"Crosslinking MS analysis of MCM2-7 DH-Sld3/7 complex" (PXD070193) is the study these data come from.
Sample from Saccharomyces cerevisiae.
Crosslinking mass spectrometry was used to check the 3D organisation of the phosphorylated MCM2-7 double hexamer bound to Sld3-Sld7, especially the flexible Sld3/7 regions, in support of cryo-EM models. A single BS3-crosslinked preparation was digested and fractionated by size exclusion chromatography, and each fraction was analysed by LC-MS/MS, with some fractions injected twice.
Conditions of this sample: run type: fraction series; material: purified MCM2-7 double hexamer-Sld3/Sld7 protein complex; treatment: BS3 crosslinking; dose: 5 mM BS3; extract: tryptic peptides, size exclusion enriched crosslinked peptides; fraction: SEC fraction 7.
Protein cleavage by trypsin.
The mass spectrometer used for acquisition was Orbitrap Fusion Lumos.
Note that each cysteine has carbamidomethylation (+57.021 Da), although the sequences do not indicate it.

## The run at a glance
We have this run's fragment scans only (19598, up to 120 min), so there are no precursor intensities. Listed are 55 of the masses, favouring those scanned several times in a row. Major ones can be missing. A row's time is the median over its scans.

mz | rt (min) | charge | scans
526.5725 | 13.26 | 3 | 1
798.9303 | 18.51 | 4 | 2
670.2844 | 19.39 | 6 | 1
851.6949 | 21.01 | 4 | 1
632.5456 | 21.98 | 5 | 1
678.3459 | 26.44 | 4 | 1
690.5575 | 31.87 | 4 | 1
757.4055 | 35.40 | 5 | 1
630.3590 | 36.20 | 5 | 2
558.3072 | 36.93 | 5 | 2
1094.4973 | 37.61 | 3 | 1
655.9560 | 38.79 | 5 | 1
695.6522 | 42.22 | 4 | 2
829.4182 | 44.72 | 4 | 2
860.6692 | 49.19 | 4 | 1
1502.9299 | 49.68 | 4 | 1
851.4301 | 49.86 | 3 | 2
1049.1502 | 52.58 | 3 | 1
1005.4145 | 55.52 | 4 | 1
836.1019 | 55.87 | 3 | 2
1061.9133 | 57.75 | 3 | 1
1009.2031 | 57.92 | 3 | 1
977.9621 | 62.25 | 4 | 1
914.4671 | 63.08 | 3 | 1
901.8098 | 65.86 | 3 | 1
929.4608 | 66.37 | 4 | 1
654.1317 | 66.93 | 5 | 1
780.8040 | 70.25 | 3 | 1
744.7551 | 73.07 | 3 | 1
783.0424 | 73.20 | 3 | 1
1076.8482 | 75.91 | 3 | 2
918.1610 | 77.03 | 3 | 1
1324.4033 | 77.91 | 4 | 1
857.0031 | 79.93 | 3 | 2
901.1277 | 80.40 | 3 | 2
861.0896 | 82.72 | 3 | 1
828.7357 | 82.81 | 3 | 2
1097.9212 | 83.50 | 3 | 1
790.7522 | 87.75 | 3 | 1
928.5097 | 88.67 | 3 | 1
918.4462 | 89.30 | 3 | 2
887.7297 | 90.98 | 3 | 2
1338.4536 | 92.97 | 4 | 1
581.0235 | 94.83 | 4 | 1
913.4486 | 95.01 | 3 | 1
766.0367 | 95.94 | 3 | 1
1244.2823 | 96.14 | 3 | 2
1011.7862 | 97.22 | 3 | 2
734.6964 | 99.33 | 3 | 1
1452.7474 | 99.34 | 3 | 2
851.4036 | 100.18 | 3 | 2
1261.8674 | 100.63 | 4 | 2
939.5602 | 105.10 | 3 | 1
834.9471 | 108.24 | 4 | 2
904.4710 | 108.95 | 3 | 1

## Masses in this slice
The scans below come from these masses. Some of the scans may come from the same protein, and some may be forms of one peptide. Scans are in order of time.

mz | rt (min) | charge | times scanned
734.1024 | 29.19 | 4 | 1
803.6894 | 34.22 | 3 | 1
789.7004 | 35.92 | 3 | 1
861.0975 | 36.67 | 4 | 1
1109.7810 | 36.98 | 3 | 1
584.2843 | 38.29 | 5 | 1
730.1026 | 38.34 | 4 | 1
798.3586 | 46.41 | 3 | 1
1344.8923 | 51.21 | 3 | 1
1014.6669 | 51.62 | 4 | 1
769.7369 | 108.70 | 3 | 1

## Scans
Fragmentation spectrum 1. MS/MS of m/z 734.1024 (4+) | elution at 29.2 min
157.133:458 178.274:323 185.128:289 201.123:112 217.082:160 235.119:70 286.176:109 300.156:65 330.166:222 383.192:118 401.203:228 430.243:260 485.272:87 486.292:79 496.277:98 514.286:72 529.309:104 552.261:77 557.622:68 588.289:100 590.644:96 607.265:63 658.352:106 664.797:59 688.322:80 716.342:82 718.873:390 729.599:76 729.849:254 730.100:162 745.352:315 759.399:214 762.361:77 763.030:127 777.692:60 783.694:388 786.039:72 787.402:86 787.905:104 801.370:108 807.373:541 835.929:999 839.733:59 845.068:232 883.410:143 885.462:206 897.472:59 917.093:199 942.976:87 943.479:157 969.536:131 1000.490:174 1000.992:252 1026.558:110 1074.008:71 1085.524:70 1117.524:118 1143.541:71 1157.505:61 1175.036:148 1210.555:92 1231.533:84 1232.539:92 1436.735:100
Top candidate: ALTDLADSM(ox)DDVPHPNASAVSSRHPWK
Estimated confidence: almost certain, 99%
Matched peaks:
  430.24 y3 +PWK
  897.47 y7
  1436.74 y13
  718.87 y13^2
  787.40 y14^2 +H
  835.93 y15^2 +P
  557.62 y15^3
  885.46 y16^2 +V
  590.64 y16^3
  942.98 y17^2 +D
  1000.49 y18^2 +D
  1074.01 y19^2 +M(ox)
  716.34 y19^3
  1117.52 y20^2 +S
  745.35 y20^3
  1175.04 y21^2 +D
  783.69 y21^3
  1210.56 y22^2 +A
  807.37 y22^3
  845.07 y23^3 +L
  883.41 y24^3 +D
  917.09 y25^3 +T
  185.13 b2 +AL
  286.18 b3 +T
  401.20 b4 +D
  514.29 b5 +L
  1085.52 y20-CH4SO^2
  383.19 b4-H2O
  496.28 b5-H2O
  157.13 a2
  486.29 a5
  729.60 prec-H2O^4
  729.85 prec-NH3^4
  217.08 internal-TD
  235.12 internal-PH
  300.16 internal-DLA
  330.17 internal-LTD
  730.10 prec-NH3^4 M+1
  787.91 y14^2 M+1
  943.48 y17^2 M+1
  1000.99 y18^2 M+1

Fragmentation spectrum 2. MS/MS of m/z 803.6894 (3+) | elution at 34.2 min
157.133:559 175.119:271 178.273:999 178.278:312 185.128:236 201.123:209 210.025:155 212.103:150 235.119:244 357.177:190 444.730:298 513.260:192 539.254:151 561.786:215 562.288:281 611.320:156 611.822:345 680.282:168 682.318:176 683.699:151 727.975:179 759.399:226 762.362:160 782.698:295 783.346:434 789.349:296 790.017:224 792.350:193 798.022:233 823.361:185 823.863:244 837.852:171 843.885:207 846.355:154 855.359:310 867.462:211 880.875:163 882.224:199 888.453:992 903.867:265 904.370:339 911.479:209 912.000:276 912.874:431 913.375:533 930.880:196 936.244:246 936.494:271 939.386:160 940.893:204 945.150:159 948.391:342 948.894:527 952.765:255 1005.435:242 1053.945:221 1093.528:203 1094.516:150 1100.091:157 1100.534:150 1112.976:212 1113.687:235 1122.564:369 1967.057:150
Top candidate: ALTDLADSM(ox)DDVPHPNASAVSSR with an aluminium ion in place of three protons (+23.958 Da) (unlocalised)
Estimated confidence: about even, 40%
Matched peaks:
  175.12 y1 +R
  888.45 y9
  444.73 y9^2
  513.26 y10^2 +H
  1122.56 y11 +P
  561.79 y11^2
  611.32 y12^2 +V
  855.36 y16^2
  912.87 y17^2 +D
  948.39 y18^2 +A
  1112.98 y21^2 +TDL
  185.13 b2 +AL
  823.36 y16-CH4SO^2
  846.36 y16-H2O^2
  880.88 y17-CH4SO^2
  903.87 y17-H2O^2
  939.39 y18-H2O^2
  157.13 a2
  798.02 prec-NH3^3
  562.29 y11^2 M+1
  823.86 y16-CH4SO^2 M+1
  904.37 y17-H2O^2 M+1
  913.38 y17^2 M+1
  948.89 y18^2 M+1

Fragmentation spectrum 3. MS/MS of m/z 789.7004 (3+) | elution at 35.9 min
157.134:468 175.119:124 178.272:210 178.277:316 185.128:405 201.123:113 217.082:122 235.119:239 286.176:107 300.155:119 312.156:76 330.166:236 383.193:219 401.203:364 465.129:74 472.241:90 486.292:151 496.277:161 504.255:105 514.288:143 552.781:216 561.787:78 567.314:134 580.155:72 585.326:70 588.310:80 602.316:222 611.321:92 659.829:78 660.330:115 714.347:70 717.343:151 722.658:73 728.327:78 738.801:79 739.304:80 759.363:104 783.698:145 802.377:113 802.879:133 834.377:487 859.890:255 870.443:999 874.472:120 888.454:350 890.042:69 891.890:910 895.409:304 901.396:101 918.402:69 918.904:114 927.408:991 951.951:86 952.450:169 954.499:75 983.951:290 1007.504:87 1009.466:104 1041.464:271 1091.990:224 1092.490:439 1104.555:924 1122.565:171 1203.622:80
Top candidate: not identified

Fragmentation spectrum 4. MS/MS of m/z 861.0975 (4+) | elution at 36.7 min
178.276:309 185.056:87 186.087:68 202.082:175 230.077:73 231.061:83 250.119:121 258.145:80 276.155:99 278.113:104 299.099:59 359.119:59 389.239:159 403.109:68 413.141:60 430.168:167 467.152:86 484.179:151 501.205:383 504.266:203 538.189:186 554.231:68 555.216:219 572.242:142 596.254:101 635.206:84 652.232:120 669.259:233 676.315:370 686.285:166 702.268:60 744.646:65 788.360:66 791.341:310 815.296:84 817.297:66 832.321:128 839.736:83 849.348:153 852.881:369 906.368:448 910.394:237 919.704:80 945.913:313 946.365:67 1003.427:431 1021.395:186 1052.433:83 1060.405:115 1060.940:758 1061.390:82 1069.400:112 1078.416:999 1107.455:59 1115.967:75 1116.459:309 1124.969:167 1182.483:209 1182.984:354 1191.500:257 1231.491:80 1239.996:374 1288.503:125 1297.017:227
Top candidate: NSNNAANYNDDQDDADERDLLGDDDGDDLEK
Estimated confidence: almost certain, 99%
Matched peaks:
  276.16 y2 +EK
  389.24 y3 +L
  504.27 y4 +D
  676.32 y6 +GD
  791.34 y7 +D
  906.37 y8 +D
  1021.40 y9 +D
  1191.50 y11 +LG
  596.25 y11^2
  788.36 y14^2 +RDL
  852.88 y15^2 +E
  910.39 y16^2 +D
  945.91 y17^2 +A
  1003.43 y18^2 +D
  1060.94 y19^2 +D
  1124.97 y20^2 +Q
  1240.00 y22^2 +DD
  1297.02 y23^2 +N
  202.08 b2 +NS
  430.17 b4 +NN
  501.21 b5 +A
  572.24 b6 +A
  686.29 b7 +N
  849.35 b8 +Y
  1078.42 b10 +ND
  1069.40 b19^2
  1182.48 b21^2 +LL
  258.15 y2-H2O
  1052.43 y19-NH3^2
  1115.97 y20-H2O^2
  1116.46 y20-NH3^2
  1231.49 y22-NH3^2
  1288.50 y23-NH3^2
  185.06 b2-NH3
  299.10 b3-NH3
  413.14 b4-NH3
  484.18 b5-NH3
  554.23 b6-H2O
  555.22 b6-NH3
  669.26 b7-NH3
  832.32 b8-NH3
  946.37 b9-NH3
  1060.41 b10-H2O
  1061.39 b10-NH3
  186.09 internal-NA
  230.08 internal-ND
  231.06 internal-DD
  250.12 internal-NY-CO
  278.11 internal-NY
  359.12 internal-DDQ
  403.11 internal-GDDD
  1182.98 b21^2 M+1

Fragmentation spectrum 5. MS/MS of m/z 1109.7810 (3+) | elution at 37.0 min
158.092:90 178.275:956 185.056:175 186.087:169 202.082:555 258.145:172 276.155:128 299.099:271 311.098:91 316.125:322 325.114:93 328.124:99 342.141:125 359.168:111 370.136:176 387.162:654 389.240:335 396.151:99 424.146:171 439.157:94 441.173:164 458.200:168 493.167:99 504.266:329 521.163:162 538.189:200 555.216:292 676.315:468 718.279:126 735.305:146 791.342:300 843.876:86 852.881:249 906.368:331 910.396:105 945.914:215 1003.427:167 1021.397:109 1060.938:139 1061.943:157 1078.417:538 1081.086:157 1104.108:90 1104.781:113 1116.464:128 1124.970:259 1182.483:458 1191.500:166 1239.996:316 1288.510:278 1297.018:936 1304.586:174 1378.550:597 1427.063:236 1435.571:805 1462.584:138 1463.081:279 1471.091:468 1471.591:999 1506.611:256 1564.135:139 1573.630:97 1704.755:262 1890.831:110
Against scan 4, this peptide measures about 114.04 Da lighter. Shared peaks include scan 4's y15^2, y16^2, y17^2, y18^2, y19^2, y20^2, y22^2 and y23^2. Moved by the same mass: that scan's b4 to 316.13 (b3 here), b5 to 387.16 (b4 here), b6 to 458.20 (b5 here), b8 to 735.31 (b7 here).
Top candidate: SNNAANYNDDQDDADERDLLGDDDGDDLEK
Estimated confidence: almost certain, 99%
Matched peaks:
  276.16 y2 +EK
  389.24 y3 +L
  504.27 y4 +D
  676.32 y6 +GD
  791.34 y7 +D
  906.37 y8 +D
  1021.40 y9 +D
  1078.42 y10 +G
  1191.50 y11 +L
  1304.59 y12 +L
  1704.76 y15 +ERD
  852.88 y15^2
  910.40 y16^2 +D
  1890.83 y17 +A
  945.91 y17^2
  1003.43 y18^2 +D
  1060.94 y19^2 +D
  1124.97 y20^2 +Q
  1182.48 y21^2 +D
  1240.00 y22^2 +D
  1297.02 y23^2 +N
  1378.55 y24^2 +Y
  1435.57 y25^2 +N
  1471.09 y26^2 +A
  1506.61 y27^2 +A
  202.08 b2 +SN
  316.13 b3 +N
  387.16 b4 +A
  458.20 b5 +A
  735.31 b7 +NY
  258.15 y2-H2O
  843.88 y15-H2O^2
  1288.51 y23-NH3^2
  1427.06 y25-NH3^2
  1462.58 y26-NH3^2
  185.06 b2-NH3
  299.10 b3-NH3
  370.14 b4-NH3
  441.17 b5-NH3
  555.22 b6-NH3
  718.28 b7-NH3
  1116.46 b20-H2O^2
  359.17 a4
  1104.11 prec-NH3^3
  158.09 internal-NA-CO
  186.09 internal-NA
  1463.08 y26-NH3^2 M+1
  1471.59 y26^2 M+1

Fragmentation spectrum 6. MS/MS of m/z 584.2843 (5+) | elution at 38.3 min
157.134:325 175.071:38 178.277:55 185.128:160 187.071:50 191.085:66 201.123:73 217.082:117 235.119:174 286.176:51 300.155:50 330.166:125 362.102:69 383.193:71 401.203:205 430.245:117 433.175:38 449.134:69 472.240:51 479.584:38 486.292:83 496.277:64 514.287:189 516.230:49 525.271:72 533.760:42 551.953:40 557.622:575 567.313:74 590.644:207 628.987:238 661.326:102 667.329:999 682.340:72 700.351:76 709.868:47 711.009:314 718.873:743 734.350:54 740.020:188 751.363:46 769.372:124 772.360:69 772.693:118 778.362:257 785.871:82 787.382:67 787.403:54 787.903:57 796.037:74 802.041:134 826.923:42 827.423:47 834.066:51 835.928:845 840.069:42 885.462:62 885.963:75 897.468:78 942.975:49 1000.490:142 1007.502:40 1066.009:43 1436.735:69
Against scan 1, this peptide measures about 16.00 Da lighter. Shared peaks include scan 1's y13^2, y14^2, y15^2, y15^3, y16^2, y16^3, y17^2 and y18^2. Moved by the same mass, divided by the ion's charge: that scan's y19^2 to 1066.01, y19^3 to 711.01, y20^3 to 740.02, y21^3 to 778.36, y22^3 to 802.04.
Top candidate: ALTDLADSMDDVPHPNASAVSSRHPWK
Estimated confidence: almost certain, 99%
Matched peaks:
  430.25 y3 +PWK
  897.47 y7
  1436.74 y13
  718.87 y13^2
  479.58 y13^3
  787.40 y14^2 +H
  525.27 y14^3
  835.93 y15^2 +P
  557.62 y15^3
  885.46 y16^2 +V
  590.64 y16^3
  942.98 y17^2 +D
  628.99 y17^3
  1000.49 y18^2 +D
  667.33 y18^3
  1066.01 y19^2 +M
  711.01 y19^3
  740.02 y20^3 +S
  778.36 y21^3 +D
  802.04 y22^3 +A
  185.13 b2 +AL
  286.18 b3 +T
  401.20 b4 +D
  514.29 b5 +L
  700.35 b7 +AD
  787.38 b8 +S
  709.87 y13-H2O^2
  826.92 y15-H2O^2
  827.42 y15-NH3^2
  383.19 b4-H2O
  496.28 b5-H2O
  682.34 b7-H2O
  769.37 b8-H2O
  157.13 a2
  486.29 a5
  175.07 internal-SS
  187.07 internal-AD
  217.08 internal-TD
  235.12 internal-PH
  300.16 internal-DLA
  330.17 internal-LTD
  362.10 internal-MDD
  449.13 internal-DSMD
  787.90 y14^2 M+1
  885.96 y16^2 M+1

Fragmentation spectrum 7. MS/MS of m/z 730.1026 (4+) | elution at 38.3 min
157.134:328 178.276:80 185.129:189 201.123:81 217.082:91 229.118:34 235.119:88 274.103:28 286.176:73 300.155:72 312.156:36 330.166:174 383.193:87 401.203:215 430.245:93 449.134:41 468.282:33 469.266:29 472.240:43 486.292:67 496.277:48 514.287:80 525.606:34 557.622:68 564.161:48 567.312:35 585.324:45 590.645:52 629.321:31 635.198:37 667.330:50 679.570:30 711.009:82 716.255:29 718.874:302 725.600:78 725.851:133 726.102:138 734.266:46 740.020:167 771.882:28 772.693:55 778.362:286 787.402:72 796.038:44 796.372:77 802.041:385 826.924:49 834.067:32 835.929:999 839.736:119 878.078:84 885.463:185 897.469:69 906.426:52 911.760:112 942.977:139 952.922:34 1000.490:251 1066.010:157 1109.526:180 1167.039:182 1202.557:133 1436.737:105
The same neutral mass as scan 6, at another charge and at about the same time. Shared peaks include scan 6's y17^2, y18^2, y18^3, y19^2, y19^3, y20^3, y21^3 and y22^3.
Top candidate: ALTDLADSMDDVPHPNASAVSSRHPWK
Estimated confidence: almost certain, 99%
Matched peaks:
  430.25 y3 +PWK
  897.47 y7
  1436.74 y13
  718.87 y13^2
  787.40 y14^2 +H
  835.93 y15^2 +P
  557.62 y15^3
  885.46 y16^2 +V
  590.65 y16^3
  942.98 y17^2 +D
  1000.49 y18^2 +D
  667.33 y18^3
  1066.01 y19^2 +M
  711.01 y19^3
  1109.53 y20^2 +S
  740.02 y20^3
  1167.04 y21^2 +D
  778.36 y21^3
  1202.56 y22^2 +A
  802.04 y22^3
  839.74 y23^3 +L
  878.08 y24^3 +D
  911.76 y25^3 +T
  185.13 b2 +AL
  286.18 b3 +T
  401.20 b4 +D
  514.29 b5 +L
  585.32 b6 +A
  826.92 y15-H2O^2
  383.19 b4-H2O
  496.28 b5-H2O
  952.92 b19-NH3^2
  157.13 a2
  486.29 a5
  725.60 prec-H2O^4
  725.85 prec-NH3^4
  201.12 internal-DL-CO
  217.08 internal-TD
  229.12 internal-DL
  235.12 internal-PH
  274.10 internal-ADS
  300.16 internal-DLA
  312.16 internal-DVP
  330.17 internal-LTD
  449.13 internal-DSMD
  726.10 prec-NH3^4 M+1

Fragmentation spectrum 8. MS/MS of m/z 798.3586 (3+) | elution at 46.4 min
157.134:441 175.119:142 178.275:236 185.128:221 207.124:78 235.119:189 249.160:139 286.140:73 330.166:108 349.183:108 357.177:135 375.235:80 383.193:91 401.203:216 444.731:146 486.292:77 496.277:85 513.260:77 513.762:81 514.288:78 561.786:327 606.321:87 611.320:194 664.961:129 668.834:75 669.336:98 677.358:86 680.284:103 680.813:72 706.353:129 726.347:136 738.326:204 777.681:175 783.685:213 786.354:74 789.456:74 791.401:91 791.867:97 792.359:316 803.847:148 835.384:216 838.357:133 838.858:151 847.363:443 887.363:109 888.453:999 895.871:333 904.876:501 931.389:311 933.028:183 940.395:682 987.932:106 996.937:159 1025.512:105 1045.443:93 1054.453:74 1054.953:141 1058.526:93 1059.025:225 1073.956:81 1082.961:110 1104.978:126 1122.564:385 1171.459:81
Against scan 7, this peptide measures about 524.33 Da lighter. The peaks in common include that scan's b2, b4 and b5. Shifted by that mass, divided by the ion's charge: that scan's y18^2 to 738.33 (y14^2 here), y19^2 to 803.85 (y15^2 here), y20^2 to 847.36 (y16^2 here), y21^2 to 904.88 (y17^2 here), y22^2 to 940.40 (y18^2 here).
Top candidate: ALTDLADSMDDVPHPNASAVSSR + an aluminium ion in place of three protons (+23.958 Da) (site open)
Estimated confidence: highly likely, 90%
Matched peaks:
  175.12 y1 +R
  349.18 y3 +SS
  606.32 y6 +SAV
  677.36 y7 +A
  791.40 y8 +N
  888.45 y9 +P
  444.73 y9^2
  1025.51 y10 +H
  513.26 y10^2
  1122.56 y11 +P
  561.79 y11^2
  611.32 y12^2 +V
  668.83 y13^2 +D
  738.33 y14^2 +D(al)
  803.85 y15^2 +M
  847.36 y16^2 +S
  904.88 y17^2 +D
  940.40 y18^2 +A
  996.94 y19^2 +L
  1054.45 y20^2 +D
  1104.98 y21^2 +T
  185.13 b2 +AL
  401.20 b4 +TD
  514.29 b5 +L
  838.36 y16-H2O^2
  838.86 y16-NH3^2
  895.87 y17-H2O^2
  931.39 y18-H2O^2
  987.93 y19-H2O^2
  1045.44 y20-H2O^2
  383.19 b4-H2O
  496.28 b5-H2O
  157.13 a2
  486.29 a5
  792.36 prec-H2O^3
  207.12 internal-PH-CO
  235.12 internal-PH
  330.17 internal-LTD
  513.76 y10^2 M+1
  669.34 y13^2 M+1
  1054.95 y20^2 M+1

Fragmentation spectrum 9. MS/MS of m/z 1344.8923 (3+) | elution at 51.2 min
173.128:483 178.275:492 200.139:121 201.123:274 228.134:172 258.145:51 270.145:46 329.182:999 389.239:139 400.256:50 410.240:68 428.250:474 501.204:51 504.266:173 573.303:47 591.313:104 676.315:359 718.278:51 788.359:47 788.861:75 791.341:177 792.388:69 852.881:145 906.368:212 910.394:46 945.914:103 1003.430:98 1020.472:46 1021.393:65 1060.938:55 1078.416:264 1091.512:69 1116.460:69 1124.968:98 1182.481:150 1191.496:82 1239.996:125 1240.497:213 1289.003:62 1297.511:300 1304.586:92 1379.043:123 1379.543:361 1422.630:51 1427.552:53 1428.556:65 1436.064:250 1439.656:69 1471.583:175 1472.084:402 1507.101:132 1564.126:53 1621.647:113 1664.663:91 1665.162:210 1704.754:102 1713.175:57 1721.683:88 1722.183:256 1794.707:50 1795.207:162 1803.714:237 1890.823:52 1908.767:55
Compared with scan 4, this peptide measures about 591.29 Da heavier. Recurring here: that scan's y14^2, y15^2, y16^2, y17^2, y18^2, y19^2, y20^2 and y22^2.
Top candidate: SIQVYNSNNAANYN(deam)DDQDDADERDLLGDDDGDDLEK
Estimated confidence: almost certain, 98%
Matched peaks:
  389.24 y3 +LEK
  504.27 y4 +D
  676.32 y6 +GD
  791.34 y7 +D
  906.37 y8 +D
  1021.39 y9 +D
  1078.42 y10 +G
  1191.50 y11 +L
  1304.59 y12 +L
  788.36 y14^2 +RD
  1704.75 y15 +E
  852.88 y15^2
  910.39 y16^2 +D
  1890.82 y17 +A
  945.91 y17^2
  1003.43 y18^2 +D
  1060.94 y19^2 +D
  1124.97 y20^2 +Q
  1182.48 y21^2 +D
  1240.00 y22^2 +D
  1297.51 y23^2 +N(deam)
  1379.04 y24^2 +Y
  1436.06 y25^2 +N
  1471.58 y26^2 +A
  1507.10 y27^2 +A
  1664.66 y30^2 +SNN
  1721.68 y31^2 +N
  201.12 b2 +SI
  329.18 b3 +Q
  428.25 b4 +V
  591.31 b5 +Y
  792.39 b7 +NS
  1020.47 b9 +NN
  1091.51 b10 +A
  1439.66 b13 +ANY
  258.15 y2-H2O
  1116.46 y20-NH3^2
  1289.00 y23-NH3^2
  1427.55 y25-NH3^2
  1713.18 y31-NH3^2
  1794.71 y32-NH3^2
  410.24 b4-H2O
  573.30 b5-H2O
  1422.63 b13-NH3
  173.13 a2
  400.26 a4
  200.14 internal-QV-CO
  228.13 internal-QV
  788.86 y14^2 M+1
  1240.50 y22^2 M+1
  1379.54 y24^2 M+1
  1472.08 y26^2 M+1
  1665.16 y30^2 M+1
  1722.18 y31^2 M+1
  1795.21 y32-NH3^2 M+1

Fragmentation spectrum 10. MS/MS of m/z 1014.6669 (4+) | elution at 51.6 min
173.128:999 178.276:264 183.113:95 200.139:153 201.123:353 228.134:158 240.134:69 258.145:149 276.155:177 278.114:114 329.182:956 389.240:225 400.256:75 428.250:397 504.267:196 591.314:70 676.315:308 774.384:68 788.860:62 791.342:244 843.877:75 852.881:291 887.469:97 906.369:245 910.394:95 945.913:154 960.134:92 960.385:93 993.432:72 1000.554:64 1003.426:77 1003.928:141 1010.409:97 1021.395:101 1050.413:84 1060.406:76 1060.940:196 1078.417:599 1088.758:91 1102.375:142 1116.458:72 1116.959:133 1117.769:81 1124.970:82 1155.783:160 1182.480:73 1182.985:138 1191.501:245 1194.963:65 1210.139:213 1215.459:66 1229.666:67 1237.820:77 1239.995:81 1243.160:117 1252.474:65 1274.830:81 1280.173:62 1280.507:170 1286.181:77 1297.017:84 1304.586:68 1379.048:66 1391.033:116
Top candidate: unknown

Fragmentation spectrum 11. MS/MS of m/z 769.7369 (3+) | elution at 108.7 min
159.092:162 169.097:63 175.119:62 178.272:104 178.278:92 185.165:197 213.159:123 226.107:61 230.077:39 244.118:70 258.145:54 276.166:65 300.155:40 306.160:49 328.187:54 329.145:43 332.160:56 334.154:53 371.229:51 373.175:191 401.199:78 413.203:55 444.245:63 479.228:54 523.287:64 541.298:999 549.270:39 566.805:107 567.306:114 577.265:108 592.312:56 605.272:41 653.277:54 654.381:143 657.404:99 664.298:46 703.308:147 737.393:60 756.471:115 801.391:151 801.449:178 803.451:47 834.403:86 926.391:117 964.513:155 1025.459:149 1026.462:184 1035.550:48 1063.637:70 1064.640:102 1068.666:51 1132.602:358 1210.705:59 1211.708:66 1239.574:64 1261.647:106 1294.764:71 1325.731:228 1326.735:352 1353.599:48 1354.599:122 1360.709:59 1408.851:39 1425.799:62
Top candidate: RSFWSGILVEPAYFIPPAEK
Estimated confidence: highly likely, 90%
Matched peaks:
  444.25 y4
  541.30 y5 +P
  654.38 y6 +I
  801.45 y7 +F
  964.51 y8 +Y
  1035.55 y9 +A
  1132.60 y10 +P
  566.81 y10^2
  1261.65 y11 +E
  1360.71 y12 +V
  258.15 y2-H2O
  523.29 y5-H2O
  332.16 internal-PAY
  371.23 internal-SGIL
  479.23 internal-PAYF
  592.31 internal-PAYFI
  159.09 imm W
  567.31 y10^2 M+1

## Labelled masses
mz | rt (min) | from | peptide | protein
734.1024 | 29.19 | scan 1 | ALTDLADSM(ox)DDVPHPNASAVSSRHPWK | MCM3
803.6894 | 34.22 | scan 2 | ALTDLADSM(ox)DDVPHPNASAVSSR with an aluminium ion in place of three protons (+23.958 Da); the site is not settled (only a guess) | MCM3, if the peptide is right
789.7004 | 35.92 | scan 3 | no label | -
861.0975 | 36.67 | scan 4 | NSNNAANYNDDQDDADERDLLGDDDGDDLEK | MCM3
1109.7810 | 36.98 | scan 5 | SNNAANYNDDQDDADERDLLGDDDGDDLEK | MCM3
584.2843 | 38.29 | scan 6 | ALTDLADSMDDVPHPNASAVSSRHPWK | MCM3
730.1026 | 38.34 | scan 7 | ALTDLADSMDDVPHPNASAVSSRHPWK | MCM3
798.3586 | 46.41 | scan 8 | ALTDLADSMDDVPHPNASAVSSR + an aluminium ion in place of three protons (+23.958 Da) (site open) | MCM3
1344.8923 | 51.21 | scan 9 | SIQVYNSNNAANYN(deam)DDQDDADERDLLGDDDGDDLEK | MCM3
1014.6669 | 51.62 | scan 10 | no label | -
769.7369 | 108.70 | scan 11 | RSFWSGILVEPAYFIPPAEK | MCM3

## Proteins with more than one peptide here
- Scans 1, 4, 5, 6, 7, 8, 9 and 11: 6 peptides of DNA replication licensing factor MCM3 (MCM3, P24279). These scans cover residues 44-79 and 108-154 of its 971 residues. Scan 2 may belong here too.